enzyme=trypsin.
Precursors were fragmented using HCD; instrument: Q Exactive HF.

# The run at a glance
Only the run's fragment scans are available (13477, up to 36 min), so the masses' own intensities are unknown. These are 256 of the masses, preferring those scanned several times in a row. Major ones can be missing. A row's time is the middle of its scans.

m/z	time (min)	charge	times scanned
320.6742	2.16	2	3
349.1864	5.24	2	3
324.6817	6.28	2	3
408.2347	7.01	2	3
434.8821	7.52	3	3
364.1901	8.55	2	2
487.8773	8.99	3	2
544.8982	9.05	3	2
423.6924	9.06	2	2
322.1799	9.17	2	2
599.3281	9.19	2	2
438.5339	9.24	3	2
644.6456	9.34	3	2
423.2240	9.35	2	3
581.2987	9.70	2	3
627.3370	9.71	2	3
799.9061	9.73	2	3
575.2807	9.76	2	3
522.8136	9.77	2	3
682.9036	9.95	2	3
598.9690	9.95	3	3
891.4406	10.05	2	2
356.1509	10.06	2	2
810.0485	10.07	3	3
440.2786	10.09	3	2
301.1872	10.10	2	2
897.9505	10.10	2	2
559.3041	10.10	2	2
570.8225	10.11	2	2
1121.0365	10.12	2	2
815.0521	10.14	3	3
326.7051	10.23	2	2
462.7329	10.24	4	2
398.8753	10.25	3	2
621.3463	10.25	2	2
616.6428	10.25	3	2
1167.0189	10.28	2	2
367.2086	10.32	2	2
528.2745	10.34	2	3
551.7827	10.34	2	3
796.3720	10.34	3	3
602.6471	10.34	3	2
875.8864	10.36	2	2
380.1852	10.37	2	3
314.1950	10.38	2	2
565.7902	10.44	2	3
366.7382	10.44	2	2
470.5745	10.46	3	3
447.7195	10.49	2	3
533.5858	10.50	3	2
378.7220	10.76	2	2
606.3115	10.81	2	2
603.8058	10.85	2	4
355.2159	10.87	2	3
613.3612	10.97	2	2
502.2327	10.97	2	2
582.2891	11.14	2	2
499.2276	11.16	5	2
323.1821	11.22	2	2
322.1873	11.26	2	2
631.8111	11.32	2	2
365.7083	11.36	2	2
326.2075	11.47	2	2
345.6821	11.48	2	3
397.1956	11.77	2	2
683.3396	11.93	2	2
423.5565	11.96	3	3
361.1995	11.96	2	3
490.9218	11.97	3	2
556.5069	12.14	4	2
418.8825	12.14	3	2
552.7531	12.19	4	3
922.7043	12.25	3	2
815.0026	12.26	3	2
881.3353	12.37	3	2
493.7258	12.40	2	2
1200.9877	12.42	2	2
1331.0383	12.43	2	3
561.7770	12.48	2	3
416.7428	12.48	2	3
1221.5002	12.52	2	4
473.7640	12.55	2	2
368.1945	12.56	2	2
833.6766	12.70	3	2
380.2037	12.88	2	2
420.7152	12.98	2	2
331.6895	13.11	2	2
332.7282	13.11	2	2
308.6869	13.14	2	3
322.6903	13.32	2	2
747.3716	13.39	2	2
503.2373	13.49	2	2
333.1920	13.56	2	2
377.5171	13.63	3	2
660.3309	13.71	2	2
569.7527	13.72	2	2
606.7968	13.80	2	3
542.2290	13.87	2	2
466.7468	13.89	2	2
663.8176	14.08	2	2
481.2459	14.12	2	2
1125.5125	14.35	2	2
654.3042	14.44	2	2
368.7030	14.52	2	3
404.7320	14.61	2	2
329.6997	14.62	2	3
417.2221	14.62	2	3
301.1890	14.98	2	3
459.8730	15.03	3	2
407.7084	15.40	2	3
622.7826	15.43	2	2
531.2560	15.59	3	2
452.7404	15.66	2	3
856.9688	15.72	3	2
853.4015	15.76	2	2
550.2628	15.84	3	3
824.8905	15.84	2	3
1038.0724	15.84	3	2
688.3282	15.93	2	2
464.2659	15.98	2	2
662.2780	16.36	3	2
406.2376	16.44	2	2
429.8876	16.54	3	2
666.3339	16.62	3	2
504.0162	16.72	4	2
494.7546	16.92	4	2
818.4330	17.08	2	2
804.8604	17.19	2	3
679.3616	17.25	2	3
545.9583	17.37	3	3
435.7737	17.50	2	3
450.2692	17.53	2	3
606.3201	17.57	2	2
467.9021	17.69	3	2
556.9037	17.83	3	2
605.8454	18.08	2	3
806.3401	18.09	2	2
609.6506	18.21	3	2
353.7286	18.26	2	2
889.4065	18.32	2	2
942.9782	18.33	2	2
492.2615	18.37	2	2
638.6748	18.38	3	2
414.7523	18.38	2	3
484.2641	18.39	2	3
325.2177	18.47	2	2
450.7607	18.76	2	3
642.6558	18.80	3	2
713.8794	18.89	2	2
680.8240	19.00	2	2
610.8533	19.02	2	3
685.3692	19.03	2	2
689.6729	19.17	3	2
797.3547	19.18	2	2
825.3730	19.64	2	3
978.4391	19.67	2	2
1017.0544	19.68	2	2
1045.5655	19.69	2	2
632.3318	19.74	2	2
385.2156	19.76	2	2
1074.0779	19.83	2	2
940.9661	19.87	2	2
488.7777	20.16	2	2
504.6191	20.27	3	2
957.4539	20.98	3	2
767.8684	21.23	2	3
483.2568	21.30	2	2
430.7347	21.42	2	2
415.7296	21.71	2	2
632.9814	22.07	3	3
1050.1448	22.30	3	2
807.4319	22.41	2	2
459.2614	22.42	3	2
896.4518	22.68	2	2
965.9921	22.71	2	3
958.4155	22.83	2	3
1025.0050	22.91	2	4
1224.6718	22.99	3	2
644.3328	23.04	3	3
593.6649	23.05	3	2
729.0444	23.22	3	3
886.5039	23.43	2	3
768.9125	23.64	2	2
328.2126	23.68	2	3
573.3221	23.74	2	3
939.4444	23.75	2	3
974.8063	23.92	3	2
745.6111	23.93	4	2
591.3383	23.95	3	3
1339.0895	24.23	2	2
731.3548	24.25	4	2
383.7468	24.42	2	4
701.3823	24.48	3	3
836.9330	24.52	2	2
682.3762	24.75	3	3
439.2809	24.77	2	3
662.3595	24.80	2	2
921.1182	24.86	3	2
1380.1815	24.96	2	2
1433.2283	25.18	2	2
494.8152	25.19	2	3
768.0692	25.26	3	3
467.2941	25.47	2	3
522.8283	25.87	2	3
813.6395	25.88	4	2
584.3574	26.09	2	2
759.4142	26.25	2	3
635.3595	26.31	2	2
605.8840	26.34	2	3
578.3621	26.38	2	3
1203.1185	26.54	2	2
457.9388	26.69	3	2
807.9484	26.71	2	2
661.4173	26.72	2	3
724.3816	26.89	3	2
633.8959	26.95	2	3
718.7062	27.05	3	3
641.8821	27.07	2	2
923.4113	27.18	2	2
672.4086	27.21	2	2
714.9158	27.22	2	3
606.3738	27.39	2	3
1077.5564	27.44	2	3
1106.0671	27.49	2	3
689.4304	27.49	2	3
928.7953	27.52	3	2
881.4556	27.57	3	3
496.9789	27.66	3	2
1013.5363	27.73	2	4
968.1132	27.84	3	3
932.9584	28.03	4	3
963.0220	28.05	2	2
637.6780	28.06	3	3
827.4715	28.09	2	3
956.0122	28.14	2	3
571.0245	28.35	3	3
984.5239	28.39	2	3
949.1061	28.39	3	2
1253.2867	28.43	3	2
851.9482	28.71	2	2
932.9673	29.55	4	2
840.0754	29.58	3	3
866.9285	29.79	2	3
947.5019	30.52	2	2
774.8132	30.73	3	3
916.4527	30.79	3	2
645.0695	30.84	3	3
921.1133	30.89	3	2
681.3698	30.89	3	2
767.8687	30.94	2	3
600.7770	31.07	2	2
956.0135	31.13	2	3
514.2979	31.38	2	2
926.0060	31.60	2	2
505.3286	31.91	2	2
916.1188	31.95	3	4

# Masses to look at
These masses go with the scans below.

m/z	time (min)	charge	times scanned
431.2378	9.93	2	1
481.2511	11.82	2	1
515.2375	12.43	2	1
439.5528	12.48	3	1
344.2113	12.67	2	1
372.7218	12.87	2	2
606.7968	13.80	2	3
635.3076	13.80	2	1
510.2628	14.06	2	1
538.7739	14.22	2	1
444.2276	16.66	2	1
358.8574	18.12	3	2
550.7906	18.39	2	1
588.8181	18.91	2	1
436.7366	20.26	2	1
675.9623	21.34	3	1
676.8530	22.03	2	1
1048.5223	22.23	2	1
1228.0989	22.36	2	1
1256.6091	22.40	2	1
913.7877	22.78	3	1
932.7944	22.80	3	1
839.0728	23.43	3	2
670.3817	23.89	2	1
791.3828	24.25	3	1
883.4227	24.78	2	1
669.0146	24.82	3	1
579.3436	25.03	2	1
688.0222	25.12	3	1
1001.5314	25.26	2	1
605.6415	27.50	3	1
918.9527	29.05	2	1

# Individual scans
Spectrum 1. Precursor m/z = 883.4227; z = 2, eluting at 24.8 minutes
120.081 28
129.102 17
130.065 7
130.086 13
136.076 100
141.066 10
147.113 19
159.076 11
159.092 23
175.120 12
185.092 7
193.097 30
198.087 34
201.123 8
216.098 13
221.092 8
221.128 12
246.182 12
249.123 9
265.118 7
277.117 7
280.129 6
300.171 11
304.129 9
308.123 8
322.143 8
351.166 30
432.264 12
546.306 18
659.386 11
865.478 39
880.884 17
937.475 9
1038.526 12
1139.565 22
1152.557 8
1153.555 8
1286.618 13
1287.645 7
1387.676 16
Fragment matches: no assignments
Interpretation: unknown

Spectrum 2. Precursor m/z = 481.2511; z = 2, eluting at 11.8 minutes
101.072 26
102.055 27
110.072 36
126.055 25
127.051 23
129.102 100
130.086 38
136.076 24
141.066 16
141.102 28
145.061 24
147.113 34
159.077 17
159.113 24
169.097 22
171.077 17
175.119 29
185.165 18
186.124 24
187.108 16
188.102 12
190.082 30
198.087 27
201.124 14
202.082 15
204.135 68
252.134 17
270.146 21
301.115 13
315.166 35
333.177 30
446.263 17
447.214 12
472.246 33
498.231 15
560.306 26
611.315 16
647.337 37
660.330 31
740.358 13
Fragment matches: {"147.113": "y1 +K", "333.177": "y2 +E[Carbamidomethyl]", "446.263": "y3 +L", "560.306": "y4 +N", "647.337": "y5 +S", "315.166": "b3 +QSV", "129.102": "y1-H2O", "130.086": "y1-NH3", "198.087": "b2-H2O", "498.231": "b5-H2O", "611.315": "b6-H2O", "101.072": "a1", "188.102": "a2", "472.246": "parent-H2O++"}
Interpretation: QSVSNLE[Carbamidomethyl]K
Chance of being right: 0.60
Other candidates: QSVSNLEK[Carbamidomethyl], probability 0.15
Same sequence; the site is what is uncertain.

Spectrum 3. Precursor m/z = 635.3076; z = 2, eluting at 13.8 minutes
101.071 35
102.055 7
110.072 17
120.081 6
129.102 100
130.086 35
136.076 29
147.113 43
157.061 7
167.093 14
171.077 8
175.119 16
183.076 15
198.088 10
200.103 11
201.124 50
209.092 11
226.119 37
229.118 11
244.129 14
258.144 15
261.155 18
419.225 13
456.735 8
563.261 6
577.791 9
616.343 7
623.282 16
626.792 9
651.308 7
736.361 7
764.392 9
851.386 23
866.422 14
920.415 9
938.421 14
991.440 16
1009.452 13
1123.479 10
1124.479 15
Fragment matches: {"147.113": "y1 +K", "261.155": "y2 +N", "419.225": "y4 +SA", "456.735": "y8++", "577.791": "y10++ +LE", "229.118": "b2 +DL", "623.282": "b5 +EAH[Carbamidomethyl]", "736.361": "b6 +I", "851.386": "b7 +D", "938.421": "b8 +S", "1009.452": "b9 +A", "129.102": "y1-H2O", "130.086": "y1-NH3", "244.129": "y2-NH3", "920.415": "b8-H2O", "991.440": "b9-H2O", "201.124": "a2", "626.792": "parent-NH3++", "102.055": "immonium E", "110.072": "immonium H"}
Interpretation: DLEAH[Carbamidomethyl]IDSANK
Chance of being right: 0.65
Other candidates: DLE[Carbamidomethyl]AHIDSANK, probability 0.10
Same sequence; the site is what is uncertain.

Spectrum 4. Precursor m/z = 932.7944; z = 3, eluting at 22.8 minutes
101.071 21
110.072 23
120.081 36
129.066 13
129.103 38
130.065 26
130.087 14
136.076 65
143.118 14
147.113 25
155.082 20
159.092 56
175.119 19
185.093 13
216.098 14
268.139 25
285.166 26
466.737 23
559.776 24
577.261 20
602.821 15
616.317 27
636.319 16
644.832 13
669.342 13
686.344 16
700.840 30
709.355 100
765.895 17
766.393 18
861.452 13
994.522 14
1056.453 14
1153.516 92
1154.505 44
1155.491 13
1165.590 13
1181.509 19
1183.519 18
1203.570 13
Fragment matches: {"147.113": "y1 +K", "1056.453": "y10", "1153.516": "y11 +P", "577.261": "y11++", "285.166": "b2 +QR", "466.737": "b8++", "559.776": "b9++ +W", "616.317": "b10++ +I", "644.832": "b11++ +G", "709.355": "b12++ +E", "765.895": "b13++ +I", "129.103": "y1-H2O", "130.087": "y1-NH3", "268.139": "b2-NH3", "636.319": "b11-NH3++", "700.840": "b12-NH3++", "101.071": "a1", "155.082": "int PG", "216.098": "int TN", "110.072": "immonium H", "136.076": "immonium Y", "159.092": "immonium W", "766.393": "b13++ iso1"}
Interpretation: QRPGH[Carbamidomethyl]GLEWIGEILPGSGSTNYNEK
Chance of being right: 0.25
Other candidates: QRPGHGLE[Carbamidomethyl]WIGEILPGSGSTNYNEK, probability 0.10
Same sequence; the site is what is uncertain.

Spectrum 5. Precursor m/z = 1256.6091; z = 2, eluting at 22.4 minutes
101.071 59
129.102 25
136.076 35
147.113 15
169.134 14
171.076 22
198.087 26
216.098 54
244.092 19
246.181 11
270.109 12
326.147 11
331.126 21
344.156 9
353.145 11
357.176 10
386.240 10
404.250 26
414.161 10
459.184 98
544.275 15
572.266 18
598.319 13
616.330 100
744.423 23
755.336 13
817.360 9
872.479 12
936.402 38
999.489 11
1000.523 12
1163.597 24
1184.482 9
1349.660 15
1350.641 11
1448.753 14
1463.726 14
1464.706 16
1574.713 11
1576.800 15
Fragment matches: {"147.113": "y1 +K", "246.181": "y2 +V", "404.250": "y4 +GT", "616.330": "y6 +PD", "744.423": "y7 +K", "872.479": "y8 +Q", "1000.523": "y9 +Q", "1163.597": "y10 +Y", "1349.660": "y11 +W", "1463.726": "y12 +N", "1576.800": "y13 +L", "216.098": "b2 +[Carbamidomethyl]-AS", "344.156": "b3 +Q", "459.184": "b4 +D", "572.266": "b5 +I", "936.402": "b8 +SNY", "129.102": "y1-H2O", "386.240": "y4-H2O", "598.319": "y6-H2O", "198.087": "b2-H2O", "326.147": "b3-H2O", "755.336": "b7-H2O", "101.071": "a1", "544.275": "a5", "244.092": "int QD", "270.109": "int PDG", "331.126": "int SQD", "357.176": "int QDI", "136.076": "immonium Y"}
Interpretation: [Carbamidomethyl]-ASQDISNYLNWYQQKPDGTVK
Chance of being right: 0.75

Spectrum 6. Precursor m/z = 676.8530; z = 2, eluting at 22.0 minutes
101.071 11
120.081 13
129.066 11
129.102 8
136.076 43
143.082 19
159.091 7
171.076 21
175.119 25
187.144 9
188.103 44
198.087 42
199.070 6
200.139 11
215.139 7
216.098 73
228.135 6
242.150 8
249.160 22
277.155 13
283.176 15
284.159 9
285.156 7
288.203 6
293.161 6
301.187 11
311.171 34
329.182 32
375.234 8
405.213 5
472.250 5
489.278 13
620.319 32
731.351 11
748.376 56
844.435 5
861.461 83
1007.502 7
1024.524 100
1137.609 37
Fragment matches: {"175.119": "y1 +R", "861.461": "y7", "1024.524": "y8 +Y", "1137.609": "y9 +L", "216.098": "b2 +NT", "329.182": "b3 +L", "844.435": "y7-NH3", "1007.502": "y8-NH3", "198.087": "b2-H2O", "199.070": "b2-NH3", "311.171": "b3-H2O", "188.103": "a2", "301.187": "a3", "187.144": "int TL-CO", "215.139": "int TL", "249.160": "int LY-CO", "277.155": "int LY", "101.071": "immonium Q", "136.076": "immonium Y"}
Interpretation: NTLYPQM[Oxidation]SKVR
Chance of being right: 0.40

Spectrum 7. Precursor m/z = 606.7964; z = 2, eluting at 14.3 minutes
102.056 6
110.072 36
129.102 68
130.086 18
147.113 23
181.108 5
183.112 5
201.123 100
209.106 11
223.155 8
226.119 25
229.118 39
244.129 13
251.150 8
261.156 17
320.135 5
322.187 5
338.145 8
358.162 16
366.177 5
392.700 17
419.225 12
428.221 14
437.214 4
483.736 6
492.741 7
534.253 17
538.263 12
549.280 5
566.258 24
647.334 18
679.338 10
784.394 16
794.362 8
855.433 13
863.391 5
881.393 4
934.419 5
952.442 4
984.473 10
Fragment matches: {"147.113": "y1 +K", "261.156": "y2 +N", "419.225": "y4 +SA", "534.253": "y5 +D", "647.334": "y6 +I", "784.394": "y7 +H", "392.700": "y7++", "855.433": "y8 +A", "428.221": "y8++", "984.473": "y9 +E", "492.741": "y9++", "549.280": "y10++ +L", "229.118": "b2 +DL", "358.162": "b3 +E", "566.258": "b5 +AH", "679.338": "b6 +I", "794.362": "b7 +D", "881.393": "b8 +S", "952.442": "b9 +A", "129.102": "y1-H2O", "130.086": "y1-NH3", "244.129": "y2-NH3", "483.736": "y9-H2O++", "863.391": "b8-H2O", "934.419": "b9-H2O", "201.123": "a2", "538.263": "a5", "223.155": "int HI-CO", "251.150": "int HI", "320.135": "int EAH-H2O", "322.187": "int AHI", "338.145": "int EAH", "366.177": "int HID", "437.214": "int AHID", "102.056": "immonium E", "110.072": "immonium H"}
Interpretation: DLEAHIDSANK
Chance of being right: 0.99

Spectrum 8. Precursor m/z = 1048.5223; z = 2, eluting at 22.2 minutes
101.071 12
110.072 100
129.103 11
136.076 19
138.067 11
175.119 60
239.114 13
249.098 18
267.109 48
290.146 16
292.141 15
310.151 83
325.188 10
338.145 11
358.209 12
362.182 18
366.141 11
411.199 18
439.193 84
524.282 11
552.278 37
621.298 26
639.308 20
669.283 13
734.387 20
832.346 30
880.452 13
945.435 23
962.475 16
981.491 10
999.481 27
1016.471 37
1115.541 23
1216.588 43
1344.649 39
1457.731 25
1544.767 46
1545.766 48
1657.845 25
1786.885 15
Fragment matches: {"1457.731": "y14", "1544.767": "y15 +S", "1657.845": "y16 +I", "439.193": "b5", "552.278": "b6 +I", "639.308": "b7 +S", "129.103": "y1-H2O", "621.298": "b7-H2O", "411.199": "a5", "524.282": "a6", "358.209": "int TKQ", "101.071": "immonium Q", "1545.766": "y15 iso1"}
Interpretation: [Formyl]-ANGAPISQGVDTANPTKQGNK
Chance of being right: 0.30

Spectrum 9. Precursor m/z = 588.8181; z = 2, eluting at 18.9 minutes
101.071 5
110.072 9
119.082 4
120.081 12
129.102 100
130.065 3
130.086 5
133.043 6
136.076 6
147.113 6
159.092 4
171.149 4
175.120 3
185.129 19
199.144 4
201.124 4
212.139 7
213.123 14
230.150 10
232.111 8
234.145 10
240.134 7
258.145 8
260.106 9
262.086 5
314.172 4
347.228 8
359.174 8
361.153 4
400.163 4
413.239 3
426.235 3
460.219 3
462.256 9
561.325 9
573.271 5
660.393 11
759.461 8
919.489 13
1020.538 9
Fragment matches: {"147.113": "y1 +K", "234.145": "y2 +S", "347.228": "y3 +I", "462.256": "y4 +D", "561.325": "y5 +V", "660.393": "y6 +V", "759.461": "y7 +V", "919.489": "y8 +C[Carbamidomethyl]", "1020.538": "y9 +T", "258.145": "b2 +[Carbamidomethyl]-VT", "130.086": "y1-NH3", "240.134": "b2-H2O", "400.163": "b3-H2O", "129.102": "a1", "230.150": "a2", "171.149": "int VV-CO", "199.144": "int VV", "201.124": "int IS", "232.111": "int C[Carbamidomethyl]V-CO", "260.106": "int C[Carbamidomethyl]V", "262.086": "int TC[Carbamidomethyl]", "314.172": "int VVD", "359.174": "int C[Carbamidomethyl]VV", "361.153": "int TC[Carbamidomethyl]V", "413.239": "int VVVD", "460.219": "int TC[Carbamidomethyl]VV", "133.043": "immonium C(cam)"}
Interpretation: [Carbamidomethyl]-VTC[Carbamidomethyl]VVVDISK
Chance of being right: 0.85

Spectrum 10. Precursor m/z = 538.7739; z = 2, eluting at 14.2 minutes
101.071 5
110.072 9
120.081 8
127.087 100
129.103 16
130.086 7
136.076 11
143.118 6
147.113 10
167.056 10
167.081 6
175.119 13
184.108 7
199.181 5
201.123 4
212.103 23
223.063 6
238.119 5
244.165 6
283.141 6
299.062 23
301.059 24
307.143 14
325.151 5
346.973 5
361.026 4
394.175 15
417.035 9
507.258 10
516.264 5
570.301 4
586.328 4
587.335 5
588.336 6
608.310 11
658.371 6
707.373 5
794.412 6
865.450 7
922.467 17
Fragment matches: {"147.113": "y1 +K", "307.143": "y2 +C[Carbamidomethyl]", "394.175": "y3 +S", "507.258": "y4 +L", "608.310": "y5 +T", "707.373": "y6 +V", "794.412": "y7 +S", "865.450": "y8 +A", "922.467": "y9 +G", "212.103": "b2 +[Carbamidomethyl]-PG", "283.141": "b3 +A", "129.103": "y1-H2O", "130.086": "y1-NH3", "127.087": "a1", "184.108": "a2", "201.123": "int VT"}
Interpretation: [Carbamidomethyl]-PGASVTLSC[Carbamidomethyl]K
Chance of being right: 0.85

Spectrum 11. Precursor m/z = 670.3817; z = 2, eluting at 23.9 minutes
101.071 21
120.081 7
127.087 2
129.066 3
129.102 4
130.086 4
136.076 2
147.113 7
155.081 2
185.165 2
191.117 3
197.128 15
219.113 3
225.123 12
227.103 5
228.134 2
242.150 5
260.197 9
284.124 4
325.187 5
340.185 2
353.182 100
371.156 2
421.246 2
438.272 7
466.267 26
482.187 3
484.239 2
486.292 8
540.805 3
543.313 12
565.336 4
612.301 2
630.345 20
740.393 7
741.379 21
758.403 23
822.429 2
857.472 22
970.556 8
Fragment matches: {"147.113": "y1 +K", "260.197": "y2 +L", "486.292": "y4 +PE", "543.313": "y5 +G", "630.345": "y6 +S", "758.403": "y7 +Q", "857.472": "y8 +V", "970.556": "y9 +L", "242.150": "b2 +QI", "129.102": "y1-H2O", "130.086": "y1-NH3", "740.393": "y7-H2O", "741.379": "y7-NH3", "540.805": "y10-H2O++", "225.123": "b2-NH3", "353.182": "b3-NH3", "466.267": "b4-NH3", "565.336": "b5-NH3", "101.071": "a1", "127.087": "int GP-CO", "155.081": "int GP", "227.103": "int PE", "228.134": "int VQ", "284.124": "int GPE", "340.185": "int PEL", "371.156": "int SGPE"}
Interpretation: QIQLVQSGPELK
Chance of being right: 0.99

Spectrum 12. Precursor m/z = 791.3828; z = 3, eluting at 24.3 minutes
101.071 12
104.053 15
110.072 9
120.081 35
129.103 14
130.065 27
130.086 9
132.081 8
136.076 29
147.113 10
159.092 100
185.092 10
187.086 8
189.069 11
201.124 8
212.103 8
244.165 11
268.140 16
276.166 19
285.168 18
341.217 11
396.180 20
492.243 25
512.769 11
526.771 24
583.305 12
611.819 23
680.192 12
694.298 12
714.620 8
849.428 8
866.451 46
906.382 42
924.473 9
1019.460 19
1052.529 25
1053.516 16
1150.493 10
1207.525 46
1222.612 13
Fragment matches: {"276.166": "y2 +TR", "492.243": "y4 +SE", "694.298": "y6 +SD", "396.180": "y7++ +P", "906.382": "y8 +D", "1019.460": "y9 +I", "1150.493": "y10 +M", "1207.525": "y11 +G", "285.168": "b2 +QR", "866.451": "b8", "1052.529": "b9 +W", "526.771": "b9++", "583.305": "b10++ +I", "1222.612": "b11 +G", "611.819": "b11++", "268.140": "b2-NH3", "849.428": "b8-NH3", "101.071": "a1", "185.092": "int PS", "189.069": "int GM", "104.053": "immonium M", "159.092": "immonium W"}
Interpretation: QRPGQGLEWIGMIDPSDSETR
Chance of being right: 0.99

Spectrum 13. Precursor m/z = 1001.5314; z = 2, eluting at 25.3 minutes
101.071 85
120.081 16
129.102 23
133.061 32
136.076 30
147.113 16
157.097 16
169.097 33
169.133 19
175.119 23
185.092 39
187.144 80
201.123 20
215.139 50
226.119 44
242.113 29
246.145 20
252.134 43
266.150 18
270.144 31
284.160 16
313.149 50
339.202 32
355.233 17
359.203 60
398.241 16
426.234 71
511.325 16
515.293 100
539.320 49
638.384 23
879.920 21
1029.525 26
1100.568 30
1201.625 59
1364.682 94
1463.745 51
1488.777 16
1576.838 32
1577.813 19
Fragment matches: {"175.119": "y1 +R", "359.203": "y3 +PS", "515.293": "y5 +GV", "1029.525": "y10", "1100.568": "y11 +A", "1201.625": "y12 +T", "1364.682": "y13 +Y", "1463.745": "y14 +V", "1576.838": "y15 +L", "185.092": "b2 +SP", "313.149": "b3 +Q", "426.234": "b4 +L", "539.320": "b5 +L", "638.384": "b6 +V", "157.097": "a2", "398.241": "a4", "511.325": "a5", "226.119": "int PQ", "266.150": "int VPS-H2O", "284.160": "int VPS", "339.202": "int PQL", "355.233": "int QLL", "101.071": "immonium Q", "136.076": "immonium Y"}
Interpretation: SPQLLVYTATNLADGVPSR
Chance of being right: 0.75

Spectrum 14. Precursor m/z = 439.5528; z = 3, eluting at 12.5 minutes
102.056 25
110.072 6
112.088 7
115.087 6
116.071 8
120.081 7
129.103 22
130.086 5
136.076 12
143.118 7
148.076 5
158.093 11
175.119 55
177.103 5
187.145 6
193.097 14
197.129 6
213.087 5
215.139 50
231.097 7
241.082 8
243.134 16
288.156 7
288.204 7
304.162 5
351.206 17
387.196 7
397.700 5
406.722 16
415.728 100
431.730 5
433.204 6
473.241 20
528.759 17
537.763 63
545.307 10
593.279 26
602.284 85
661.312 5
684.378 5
Fragment matches: {"175.119": "y1 +R", "288.204": "y2 +L", "545.307": "y4 +EQ", "351.206": "y5++ +R", "415.728": "y6++ +E", "473.241": "y7++ +D", "537.763": "y8++ +E", "602.284": "y9++ +E", "243.134": "b2 +LE", "158.093": "y1-NH3", "684.378": "y5-NH3", "406.722": "y6-H2O++", "528.759": "y8-H2O++", "593.279": "y9-H2O++", "215.139": "a2", "102.056": "immonium E", "112.088": "immonium R-NH3"}
Interpretation: LEEDEREQLR
Chance of being right: 0.99

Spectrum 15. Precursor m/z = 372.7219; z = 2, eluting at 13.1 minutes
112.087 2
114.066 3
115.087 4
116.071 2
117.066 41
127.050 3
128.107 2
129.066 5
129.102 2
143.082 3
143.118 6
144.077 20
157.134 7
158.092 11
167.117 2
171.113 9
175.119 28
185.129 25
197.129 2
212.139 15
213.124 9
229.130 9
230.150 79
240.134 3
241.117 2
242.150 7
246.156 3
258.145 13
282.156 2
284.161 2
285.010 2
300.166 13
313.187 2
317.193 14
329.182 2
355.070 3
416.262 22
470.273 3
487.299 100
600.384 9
Fragment matches: {"175.119": "y1 +R", "246.156": "y2 +A", "317.193": "y3 +A", "416.262": "y4 +V", "487.299": "y5 +A", "600.384": "y6 +L", "258.145": "b2 +[Carbamidomethyl]-SL", "329.182": "b3 +A", "158.092": "y1-NH3", "229.130": "y2-NH3", "300.166": "y3-NH3", "470.273": "y5-NH3", "240.134": "b2-H2O", "117.066": "a1", "230.150": "a2", "115.087": "int AA-CO", "143.082": "int AA", "143.118": "int AV-CO", "157.134": "int LA-CO", "171.113": "int AV", "185.129": "int LA", "242.150": "int AVA", "313.187": "int AVAA", "112.087": "immonium R-NH3"}
Interpretation: [Carbamidomethyl]-SLAVAAR
Chance of being right: 0.85

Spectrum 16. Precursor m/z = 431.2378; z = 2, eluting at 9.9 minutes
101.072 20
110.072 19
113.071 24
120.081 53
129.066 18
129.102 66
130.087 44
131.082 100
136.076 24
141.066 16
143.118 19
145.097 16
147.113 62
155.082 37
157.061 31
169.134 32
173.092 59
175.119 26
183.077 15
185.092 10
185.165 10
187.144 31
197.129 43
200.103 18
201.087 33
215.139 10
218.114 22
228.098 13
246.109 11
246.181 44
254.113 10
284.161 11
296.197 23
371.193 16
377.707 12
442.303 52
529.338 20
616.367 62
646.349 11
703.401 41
Fragment matches: {"147.113": "y1 +K", "246.181": "y2 +V", "442.303": "y4 +PV", "529.338": "y5 +S", "616.367": "y6 +S", "703.401": "y7 +S", "246.109": "b2 +[Carbamidomethyl]-TS", "129.102": "y1-H2O", "130.087": "y1-NH3", "228.098": "b2-H2O", "131.082": "a1", "218.114": "a2", "284.161": "int SPV", "296.197": "int PVV", "371.193": "int SSPV"}
Interpretation: [Carbamidomethyl]-TSSSPVVK
Chance of being right: 0.90

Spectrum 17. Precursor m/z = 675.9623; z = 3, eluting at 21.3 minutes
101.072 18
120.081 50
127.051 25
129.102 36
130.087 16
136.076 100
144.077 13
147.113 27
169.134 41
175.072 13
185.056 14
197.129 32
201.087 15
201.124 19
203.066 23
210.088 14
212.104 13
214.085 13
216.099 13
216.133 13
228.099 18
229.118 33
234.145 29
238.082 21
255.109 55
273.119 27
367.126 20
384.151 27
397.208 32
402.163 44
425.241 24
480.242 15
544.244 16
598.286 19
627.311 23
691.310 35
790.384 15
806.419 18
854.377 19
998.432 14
Fragment matches: {"147.113": "y1 +K", "234.145": "y2 +S", "397.208": "y3 +Y", "544.244": "y4 +M[Oxidation]", "691.310": "y5 +F", "854.377": "y6 +Y", "998.432": "y8 +GS", "273.119": "b2 +[Carbamidomethyl]-NT", "402.163": "b3 +E", "598.286": "b5 +PV", "129.102": "y1-H2O", "130.087": "y1-NH3", "216.133": "y2-H2O", "627.311": "y5-CH4SO", "255.109": "b2-H2O", "384.151": "b3-H2O", "144.077": "a1", "169.134": "int PV-CO", "175.072": "int DS-CO", "185.056": "int DS-H2O", "197.129": "int PV", "201.124": "int LD-CO", "203.066": "int DS", "229.118": "int LD", "425.241": "int PVLD", "120.081": "immonium F", "136.076": "immonium Y"}
Interpretation: [Carbamidomethyl]-NTEPVLDSDGSYFM[Oxidation]YSK
Chance of being right: 0.75

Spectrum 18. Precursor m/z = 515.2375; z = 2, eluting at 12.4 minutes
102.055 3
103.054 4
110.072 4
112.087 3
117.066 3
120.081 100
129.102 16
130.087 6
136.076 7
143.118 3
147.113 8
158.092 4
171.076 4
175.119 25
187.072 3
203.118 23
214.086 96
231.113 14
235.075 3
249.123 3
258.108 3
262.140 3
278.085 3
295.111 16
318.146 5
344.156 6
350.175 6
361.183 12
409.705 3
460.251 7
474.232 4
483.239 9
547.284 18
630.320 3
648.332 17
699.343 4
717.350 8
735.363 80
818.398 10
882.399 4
Fragment matches: no assignments
Interpretation: unidentified

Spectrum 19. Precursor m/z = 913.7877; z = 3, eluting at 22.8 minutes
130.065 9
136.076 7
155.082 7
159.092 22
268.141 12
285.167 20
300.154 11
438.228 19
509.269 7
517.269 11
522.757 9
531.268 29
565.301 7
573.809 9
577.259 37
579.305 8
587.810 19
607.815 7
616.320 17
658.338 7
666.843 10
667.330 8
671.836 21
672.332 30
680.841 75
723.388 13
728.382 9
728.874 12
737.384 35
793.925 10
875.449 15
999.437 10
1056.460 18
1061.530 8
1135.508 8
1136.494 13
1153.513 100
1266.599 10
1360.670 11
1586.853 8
Fragment matches: {"999.437": "y9", "1056.460": "y10 +G", "1153.513": "y11 +P", "577.259": "y11++", "1266.599": "y12 +L", "285.167": "b2 +QR", "875.449": "b8", "438.228": "b8++", "1061.530": "b9 +W", "531.268": "b9++", "587.810": "b10++ +I", "616.320": "b11++ +G", "1360.670": "b12 +E", "680.841": "b12++", "737.384": "b13++ +I", "1586.853": "b14 +L", "793.925": "b14++", "1135.508": "y11-H2O", "1136.494": "y11-NH3", "268.141": "b2-NH3", "522.757": "b9-NH3++", "671.836": "b12-H2O++", "672.332": "b12-NH3++", "728.874": "b13-NH3++", "155.082": "int PG", "300.154": "int GLE", "136.076": "immonium Y", "159.092": "immonium W"}
Interpretation: QRPGHGLEWIGEILPGSGSTNYNEK
Chance of being right: 0.90

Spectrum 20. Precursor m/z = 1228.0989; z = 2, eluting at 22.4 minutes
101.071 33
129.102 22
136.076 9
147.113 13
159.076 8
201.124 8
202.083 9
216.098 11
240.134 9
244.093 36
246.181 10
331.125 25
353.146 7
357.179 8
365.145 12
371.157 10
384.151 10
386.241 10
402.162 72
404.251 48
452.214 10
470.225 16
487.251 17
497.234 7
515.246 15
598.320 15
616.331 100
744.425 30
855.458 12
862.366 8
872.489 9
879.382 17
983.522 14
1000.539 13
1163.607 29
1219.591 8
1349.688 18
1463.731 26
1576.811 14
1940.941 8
Fragment matches: {"147.113": "y1 +K", "246.181": "y2 +V", "404.251": "y4 +GT", "616.331": "y6 +PD", "744.425": "y7 +K", "872.489": "y8 +Q", "1000.539": "y9 +Q", "1163.607": "y10 +Y", "1349.688": "y11 +W", "1463.731": "y12 +N", "1576.811": "y13 +L", "1940.941": "y16 +SNY", "159.076": "b2 +AS", "402.162": "b4 +QD", "515.246": "b5 +I", "879.382": "b8 +SNY", "129.102": "y1-H2O", "386.241": "y4-H2O", "598.320": "y6-H2O", "855.458": "y8-NH3", "983.522": "y9-NH3", "384.151": "b4-H2O", "497.234": "b5-H2O", "862.366": "b8-NH3", "487.251": "a5", "1219.591": "parent-NH3++", "201.124": "int IS", "202.083": "int SN", "216.098": "int SQ", "244.093": "int QD", "331.125": "int SQD", "357.179": "int QDI", "365.145": "int SNY", "371.157": "int PDGT", "470.225": "int PDGTV", "101.071": "immonium Q", "136.076": "immonium Y"}
Interpretation: ASQDISNYLNWYQQKPDGTVK
Chance of being right: 0.99

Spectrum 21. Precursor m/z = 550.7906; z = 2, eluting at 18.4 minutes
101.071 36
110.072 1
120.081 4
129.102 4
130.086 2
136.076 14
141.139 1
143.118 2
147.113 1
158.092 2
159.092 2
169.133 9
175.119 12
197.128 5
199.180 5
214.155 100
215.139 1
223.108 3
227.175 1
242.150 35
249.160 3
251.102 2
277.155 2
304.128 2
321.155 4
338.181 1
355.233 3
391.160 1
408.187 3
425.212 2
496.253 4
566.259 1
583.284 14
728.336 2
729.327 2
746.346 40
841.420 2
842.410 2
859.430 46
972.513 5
Fragment matches: {"175.119": "y1 +R", "338.181": "y2 +Y", "425.212": "y3 +S", "496.253": "y4 +A", "583.284": "y5 +S", "746.346": "y6 +Y", "859.430": "y7 +I", "972.513": "y8 +L", "242.150": "b2 +[Carbamidomethyl]-AL", "355.233": "b3 +I", "158.092": "y1-NH3", "321.155": "y2-NH3", "408.187": "y3-NH3", "566.259": "y5-NH3", "728.336": "y6-H2O", "729.327": "y6-NH3", "841.420": "y7-H2O", "842.410": "y7-NH3", "101.071": "a1", "214.155": "a2", "199.180": "int LI-CO", "223.108": "int YS-CO", "227.175": "int LI", "249.160": "int IY-CO", "251.102": "int YS", "277.155": "int IY", "136.076": "immonium Y"}
Interpretation: [Carbamidomethyl]-ALIYSASYR
Chance of being right: 0.85

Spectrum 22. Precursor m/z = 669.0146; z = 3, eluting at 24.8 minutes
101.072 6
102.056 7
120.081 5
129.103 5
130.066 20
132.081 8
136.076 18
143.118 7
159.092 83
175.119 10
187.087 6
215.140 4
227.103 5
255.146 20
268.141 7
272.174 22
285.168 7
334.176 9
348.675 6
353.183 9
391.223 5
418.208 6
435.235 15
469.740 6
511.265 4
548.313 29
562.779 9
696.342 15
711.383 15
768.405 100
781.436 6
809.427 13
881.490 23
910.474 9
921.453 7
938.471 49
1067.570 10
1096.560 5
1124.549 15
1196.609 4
Fragment matches: {"175.119": "y1 +R", "272.174": "y2 +P", "435.235": "y3 +Y", "711.383": "y5 +YI", "768.405": "y6 +G", "881.490": "y7 +I", "1067.570": "y8 +W", "1196.609": "y9 +E", "285.168": "b2 +QR", "511.265": "b4 +PE", "696.342": "b6 +QG", "348.675": "b6++", "809.427": "b7 +L", "938.471": "b8 +E", "469.740": "b8++", "1124.549": "b9 +W", "562.779": "b9++", "255.146": "y2-NH3", "418.208": "y3-NH3", "268.141": "b2-NH3", "921.453": "b8-NH3", "101.072": "a1", "781.436": "a7", "910.474": "a8", "1096.560": "a9", "227.103": "int PE", "334.176": "int IGY", "102.056": "immonium E", "136.076": "immonium Y", "159.092": "immonium W"}
Interpretation: QRPEQGLEWIGYIYPR
Chance of being right: 0.99

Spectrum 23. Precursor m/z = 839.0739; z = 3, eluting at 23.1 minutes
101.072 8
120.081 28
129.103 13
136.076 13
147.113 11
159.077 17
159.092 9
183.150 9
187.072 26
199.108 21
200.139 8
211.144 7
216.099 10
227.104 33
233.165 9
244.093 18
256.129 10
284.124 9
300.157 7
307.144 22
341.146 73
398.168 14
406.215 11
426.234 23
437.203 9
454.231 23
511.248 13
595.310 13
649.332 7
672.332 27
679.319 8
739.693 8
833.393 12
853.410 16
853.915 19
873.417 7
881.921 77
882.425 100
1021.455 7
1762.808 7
Fragment matches: {"147.113": "y1 +K", "307.144": "y2 +C[Carbamidomethyl]", "406.215": "y3 +V", "649.332": "y5 +KD", "1021.455": "y8 +AE[Carbamidomethyl]D", "833.393": "y14++", "881.921": "y15++ +P", "187.072": "b2 +DA", "300.157": "b3 +I", "129.103": "y1-H2O", "873.417": "y15-NH3++", "159.077": "a2", "341.146": "int PEN", "454.231": "int IPEN", "595.310": "int PPLTAD", "120.081": "immonium F", "882.425": "y15++ iso1"}
Interpretation: DAIPENLPPLTADFAE[Carbamidomethyl]DKDVC[Carbamidomethyl]K
Chance of being right: 0.25
Other candidates: DAIPENLPPLTADFAED[Carbamidomethyl]KDVC[Carbamidomethyl]K, probability 0.10
Same sequence; the site is what is uncertain.

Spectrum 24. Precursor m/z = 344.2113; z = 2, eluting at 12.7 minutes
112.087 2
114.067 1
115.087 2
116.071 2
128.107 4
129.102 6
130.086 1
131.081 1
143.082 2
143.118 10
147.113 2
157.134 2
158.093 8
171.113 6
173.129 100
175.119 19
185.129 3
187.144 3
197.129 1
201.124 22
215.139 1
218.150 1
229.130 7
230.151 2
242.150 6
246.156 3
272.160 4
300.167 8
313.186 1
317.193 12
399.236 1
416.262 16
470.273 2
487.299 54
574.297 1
Relative to scan 15, this peptide measures about 57.02 Da lighter. The peaks in common include scan 15's y1, y2, y3, y4 and y5. Shifted by that mass: scan 15's b2 to 201.124, b3 to 272.160.
Fragment matches: {"175.119": "y1 +R", "246.156": "y2 +A", "317.193": "y3 +A", "416.262": "y4 +V", "487.299": "y5 +A", "201.124": "b2 +SL", "272.160": "b3 +A", "158.093": "y1-NH3", "229.130": "y2-NH3", "300.167": "y3-NH3", "399.236": "y4-NH3", "470.273": "y5-NH3", "173.129": "a2", "115.087": "int AA-CO", "143.082": "int AA", "143.118": "int AV-CO", "157.134": "int LA-CO", "171.113": "int AV", "185.129": "int LA", "242.150": "int AVA", "313.186": "int AVAA", "112.087": "immonium R-NH3"}
Interpretation: SLAVAAR
Chance of being right: 0.95

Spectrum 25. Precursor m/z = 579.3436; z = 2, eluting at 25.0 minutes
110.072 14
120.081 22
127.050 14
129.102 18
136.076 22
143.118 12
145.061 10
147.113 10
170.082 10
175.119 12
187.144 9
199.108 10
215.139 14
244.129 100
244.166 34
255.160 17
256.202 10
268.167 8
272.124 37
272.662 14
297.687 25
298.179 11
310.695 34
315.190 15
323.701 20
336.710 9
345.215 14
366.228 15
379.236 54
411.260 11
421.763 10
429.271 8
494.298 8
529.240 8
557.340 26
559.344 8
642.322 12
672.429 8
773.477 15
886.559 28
Fragment matches: {"147.113": "y1 +K", "244.166": "y2 +P", "345.215": "y3 +T", "559.344": "y5 +TL", "672.429": "y6 +I", "773.477": "y7 +T", "886.559": "y8 +L", "272.124": "b2 +[Carbamidomethyl]-DV", "129.102": "y1-H2O", "145.061": "a1", "244.129": "a2", "429.271": "int LTIT"}
Interpretation: [Carbamidomethyl]-DVLTITLTPK
Chance of being right: 0.50
Other candidates: D[Carbamidomethyl]VLTITLTPK, probability 0.20
Same sequence; the site is what is uncertain.

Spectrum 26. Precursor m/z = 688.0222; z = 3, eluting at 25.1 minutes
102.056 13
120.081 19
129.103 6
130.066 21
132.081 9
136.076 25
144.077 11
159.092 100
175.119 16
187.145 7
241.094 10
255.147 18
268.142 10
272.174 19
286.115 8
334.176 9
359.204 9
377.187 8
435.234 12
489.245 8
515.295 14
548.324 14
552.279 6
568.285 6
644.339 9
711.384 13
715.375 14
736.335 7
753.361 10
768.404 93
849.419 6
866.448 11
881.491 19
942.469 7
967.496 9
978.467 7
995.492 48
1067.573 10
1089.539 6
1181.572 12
Relative to scan 22, this peptide measures about 57.02 Da heavier. The peaks in common include scan 22's y1, y2, y3, y5, y6, y7 and y8. Shifted by that mass, divided by the ion's charge: scan 22's b4 to 568.285, b6 to 753.361, b6++ to 377.187, b7 to 866.448, b8 to 995.492.
Fragment matches: {"175.119": "y1 +R", "272.174": "y2 +P", "435.234": "y3 +Y", "548.324": "y4 +I", "711.384": "y5 +Y", "768.404": "y6 +G", "881.491": "y7 +I", "1067.573": "y8 +W", "967.496": "y15++", "568.285": "b4", "753.361": "b6 +QG", "377.187": "b6++", "866.448": "b7 +L", "995.492": "b8 +E", "1181.572": "b9 +W", "255.147": "y2-NH3", "268.142": "b2-NH3", "736.335": "b6-NH3", "849.419": "b7-NH3", "978.467": "b8-NH3", "489.245": "b8-H2O++", "334.176": "int IGY", "102.056": "immonium E", "136.076": "immonium Y", "159.092": "immonium W"}
Interpretation: QRPE[Carbamidomethyl]QGLEWIGYIYPR
Chance of being right: 0.65
Other candidates: [Carbamidomethyl]-QRPEQGLEWIGYIYPR, probability 0.10
Same sequence; the site is what is uncertain.

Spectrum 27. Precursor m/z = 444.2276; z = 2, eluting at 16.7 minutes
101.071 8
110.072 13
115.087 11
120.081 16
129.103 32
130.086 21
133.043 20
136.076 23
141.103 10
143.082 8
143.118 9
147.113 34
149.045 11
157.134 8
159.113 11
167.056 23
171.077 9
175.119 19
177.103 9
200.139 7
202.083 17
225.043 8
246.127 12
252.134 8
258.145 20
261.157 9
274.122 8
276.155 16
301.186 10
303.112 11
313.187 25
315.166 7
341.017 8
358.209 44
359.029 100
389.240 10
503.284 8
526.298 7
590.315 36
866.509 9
Fragment matches: {"147.113": "y1 +K", "276.155": "y2 +E", "389.240": "y3 +L", "503.284": "y4 +N", "590.315": "y5 +S", "129.103": "y1-H2O", "130.086": "y1-NH3", "258.145": "y2-H2O", "171.077": "a2", "315.166": "int SNL", "101.071": "immonium Q"}
Interpretation: [Gln->pyro-Glu]-QSVSNLEK
Chance of being right: 0.99

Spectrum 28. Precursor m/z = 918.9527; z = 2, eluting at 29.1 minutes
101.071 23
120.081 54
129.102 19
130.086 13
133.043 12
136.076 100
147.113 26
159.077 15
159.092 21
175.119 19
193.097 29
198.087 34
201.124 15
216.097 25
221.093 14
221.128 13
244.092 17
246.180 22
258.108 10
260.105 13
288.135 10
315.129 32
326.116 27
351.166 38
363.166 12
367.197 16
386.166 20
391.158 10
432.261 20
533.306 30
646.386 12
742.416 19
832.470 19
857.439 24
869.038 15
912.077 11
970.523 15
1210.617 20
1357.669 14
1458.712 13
Fragment matches: {"147.113": "y1 +K", "246.180": "y2 +V", "432.261": "y3 +W", "1210.617": "y9", "1357.669": "y10 +F", "1458.712": "y11 +T", "159.077": "b2 +AS", "216.097": "b3 +G", "129.102": "y1-H2O", "130.086": "y1-NH3", "198.087": "b3-H2O", "193.097": "int GY-CO", "221.093": "int GY", "120.081": "immonium F", "136.076": "immonium Y", "159.092": "immonium W"}
Interpretation: ASGYTFTEYIIHWVK + a sodium ion in place of a proton (+21.982 Da) (site open)
Chance of being right: 0.85

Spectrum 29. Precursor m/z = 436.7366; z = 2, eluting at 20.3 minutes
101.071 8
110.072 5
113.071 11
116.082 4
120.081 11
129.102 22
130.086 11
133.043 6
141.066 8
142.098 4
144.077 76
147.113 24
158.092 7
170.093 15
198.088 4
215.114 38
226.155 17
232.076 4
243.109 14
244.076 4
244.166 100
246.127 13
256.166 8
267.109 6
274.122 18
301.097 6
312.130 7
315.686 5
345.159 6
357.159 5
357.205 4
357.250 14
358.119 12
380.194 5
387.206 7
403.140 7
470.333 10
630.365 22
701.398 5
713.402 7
Fragment matches: {"147.113": "y1 +K", "357.250": "y3 +PL", "470.333": "y4 +I", "630.365": "y5 +C[Carbamidomethyl]", "315.686": "y5++", "701.398": "y6 +A", "243.109": "b3 +GNA", "403.140": "b4 +C[Carbamidomethyl]", "129.102": "y1-H2O", "130.086": "y1-NH3", "144.077": "a2", "215.114": "a3", "232.076": "int AC[Carbamidomethyl]", "246.127": "int C[Carbamidomethyl]I-CO", "274.122": "int C[Carbamidomethyl]I", "345.159": "int AC[Carbamidomethyl]I", "133.043": "immonium C(cam)"}
Interpretation: GNAC[Carbamidomethyl]IPLK
Chance of being right: 0.90
Other candidates: GNAC[Carbamidomethyl]ILPK, probability 0.10
These differ by one swap of neighbours.

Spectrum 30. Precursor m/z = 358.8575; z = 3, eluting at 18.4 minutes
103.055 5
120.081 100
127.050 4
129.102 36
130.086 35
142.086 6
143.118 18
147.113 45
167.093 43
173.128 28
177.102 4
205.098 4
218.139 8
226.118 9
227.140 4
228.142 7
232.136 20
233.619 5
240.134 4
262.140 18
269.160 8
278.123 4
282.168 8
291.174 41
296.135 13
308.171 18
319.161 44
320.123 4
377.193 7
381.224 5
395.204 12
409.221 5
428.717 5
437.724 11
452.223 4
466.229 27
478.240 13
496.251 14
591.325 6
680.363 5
Fragment matches: {"147.113": "y1 +K", "262.140": "y2 +D", "319.161": "y3 +G", "466.229": "y4 +F", "233.619": "y4++", "680.363": "y6 +TL", "437.724": "y7++ +H[Carbamidomethyl]", "395.204": "b3 +SLH[Carbamidomethyl]", "496.251": "b4 +T", "129.102": "y1-H2O", "130.086": "y1-NH3", "428.717": "y7-H2O++", "377.193": "b3-H2O", "478.240": "b4-H2O", "591.325": "b5-H2O", "173.128": "a2", "177.102": "int FG-CO", "205.098": "int FG", "278.123": "int H[Carbamidomethyl]T-H2O", "296.135": "int H[Carbamidomethyl]T", "308.171": "int LH[Carbamidomethyl]", "320.123": "int FGD", "409.221": "int LH[Carbamidomethyl]T", "120.081": "immonium F"}
Interpretation: SLH[Carbamidomethyl]TLFGDK
Chance of being right: 0.45
Other candidates: [Carbamidomethyl]-SLHTLFGDK, probability 0.30
Same sequence; the site is what is uncertain.

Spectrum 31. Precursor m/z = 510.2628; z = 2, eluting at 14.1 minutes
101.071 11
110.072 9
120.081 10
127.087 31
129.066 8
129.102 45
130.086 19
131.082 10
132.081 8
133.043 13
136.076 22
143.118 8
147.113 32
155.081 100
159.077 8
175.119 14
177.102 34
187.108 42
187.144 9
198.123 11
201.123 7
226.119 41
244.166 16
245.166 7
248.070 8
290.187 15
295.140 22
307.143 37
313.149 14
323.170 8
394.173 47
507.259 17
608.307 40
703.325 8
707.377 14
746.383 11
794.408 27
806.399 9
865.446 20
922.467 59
Relative to scan 10, this peptide measures about 57.02 Da lighter. The peaks in common include scan 10's y2, y3, y4, y5, y6, y7, y8 and y9. Moved by the same mass: that scan's b2 to 155.081, b3 to 226.119.
Fragment matches: {"147.113": "y1 +K", "307.143": "y2 +C[Carbamidomethyl]", "394.173": "y3 +S", "507.259": "y4 +L", "608.307": "y5 +T", "707.377": "y6 +V", "794.408": "y7 +S", "865.446": "y8 +A", "922.467": "y9 +G", "155.081": "b2 +PG", "226.119": "b3 +A", "313.149": "b4 +S", "129.102": "y1-H2O", "130.086": "y1-NH3", "295.140": "b4-H2O", "127.087": "a2", "198.123": "a3", "101.071": "int GA-CO", "129.066": "int GA", "131.082": "int AS-CO", "159.077": "int AS", "187.108": "int SV", "201.123": "int VT", "248.070": "int SC[Carbamidomethyl]", "133.043": "immonium C(cam)"}
Interpretation: PGASVTLSC[Carbamidomethyl]K
Chance of being right: 0.99

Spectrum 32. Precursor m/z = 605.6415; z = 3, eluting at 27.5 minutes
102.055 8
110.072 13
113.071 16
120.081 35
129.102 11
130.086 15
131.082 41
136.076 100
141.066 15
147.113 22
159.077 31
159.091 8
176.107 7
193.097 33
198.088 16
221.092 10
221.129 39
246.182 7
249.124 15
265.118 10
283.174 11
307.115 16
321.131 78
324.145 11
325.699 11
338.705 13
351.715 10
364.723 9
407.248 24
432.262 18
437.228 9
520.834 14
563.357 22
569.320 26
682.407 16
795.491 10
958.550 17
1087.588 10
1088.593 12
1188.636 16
Against scan 28, this peptide measures about 21.99 Da lighter. The peaks in common include scan 28's b2, y1, y2 and y3. Moved by the same mass: scan 28's y9 to 1188.636.
Fragment matches: {"147.113": "y1 +K", "246.182": "y2 +V", "432.262": "y3 +W", "569.320": "y4 +H", "682.407": "y5 +I", "795.491": "y6 +I", "958.550": "y7 +Y", "1087.588": "y8 +E", "1188.636": "y9 +T", "159.077": "b2 +AS", "129.102": "y1-H2O", "130.086": "y1-NH3", "141.066": "b2-H2O", "198.088": "b3-H2O", "131.082": "a2", "193.097": "int GY-CO", "221.092": "int GY", "221.129": "int TF-CO", "249.124": "int TF", "265.118": "int YT", "324.145": "int HW", "437.228": "int IHW", "102.055": "immonium E", "110.072": "immonium H", "120.081": "immonium F", "136.076": "immonium Y", "159.091": "immonium W", "1088.593": "y8 iso1"}
Interpretation: ASGYTFTEYIIHWVK
Chance of being right: 0.99

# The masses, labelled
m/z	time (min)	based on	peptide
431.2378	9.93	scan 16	[Carbamidomethyl]-TSSSPVVK
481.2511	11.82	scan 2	QSVSNLE[Carbamidomethyl]K (uncertain)
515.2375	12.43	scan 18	unknown
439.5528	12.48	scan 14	LEEDEREQLR
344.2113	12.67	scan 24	SLAVAAR
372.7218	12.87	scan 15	[Carbamidomethyl]-SLAVAAR
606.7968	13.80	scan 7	DLEAHIDSANK
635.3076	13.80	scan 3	DLEAH[Carbamidomethyl]IDSANK (uncertain)
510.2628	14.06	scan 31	PGASVTLSC[Carbamidomethyl]K
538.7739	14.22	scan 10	[Carbamidomethyl]-PGASVTLSC[Carbamidomethyl]K
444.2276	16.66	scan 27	[Gln->pyro-Glu]-QSVSNLEK
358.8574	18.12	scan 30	SLH[Carbamidomethyl]TLFGDK (only a guess)
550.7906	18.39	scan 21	[Carbamidomethyl]-ALIYSASYR
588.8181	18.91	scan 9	[Carbamidomethyl]-VTC[Carbamidomethyl]VVVDISK
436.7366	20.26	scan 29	GNAC[Carbamidomethyl]IPLK
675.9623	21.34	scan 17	[Carbamidomethyl]-NTEPVLDSDGSYFM[Oxidation]YSK (uncertain)
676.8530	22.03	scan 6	NTLYPQM[Oxidation]SKVR (only a guess)
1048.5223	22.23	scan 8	[Formyl]-ANGAPISQGVDTANPTKQGNK (only a guess)
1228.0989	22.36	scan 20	ASQDISNYLNWYQQKPDGTVK
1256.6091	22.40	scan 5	[Carbamidomethyl]-ASQDISNYLNWYQQKPDGTVK (uncertain)
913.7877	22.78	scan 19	QRPGHGLEWIGEILPGSGSTNYNEK
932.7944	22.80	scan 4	QRPGH[Carbamidomethyl]GLEWIGEILPGSGSTNYNEK (only a guess)
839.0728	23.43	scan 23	DAIPENLPPLTADFAE[Carbamidomethyl]DKDVC[Carbamidomethyl]K (only a guess)
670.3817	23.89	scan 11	QIQLVQSGPELK
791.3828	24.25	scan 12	QRPGQGLEWIGMIDPSDSETR
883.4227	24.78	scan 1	unknown
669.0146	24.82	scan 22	QRPEQGLEWIGYIYPR
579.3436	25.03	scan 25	[Carbamidomethyl]-DVLTITLTPK (uncertain)
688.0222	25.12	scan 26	QRPE[Carbamidomethyl]QGLEWIGYIYPR (uncertain)
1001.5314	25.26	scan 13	SPQLLVYTATNLADGVPSR (uncertain)
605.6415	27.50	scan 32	ASGYTFTEYIIHWVK
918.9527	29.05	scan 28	ASGYTFTEYIIHWVK with a sodium ion in place of a proton (+21.982 Da); the site is not settled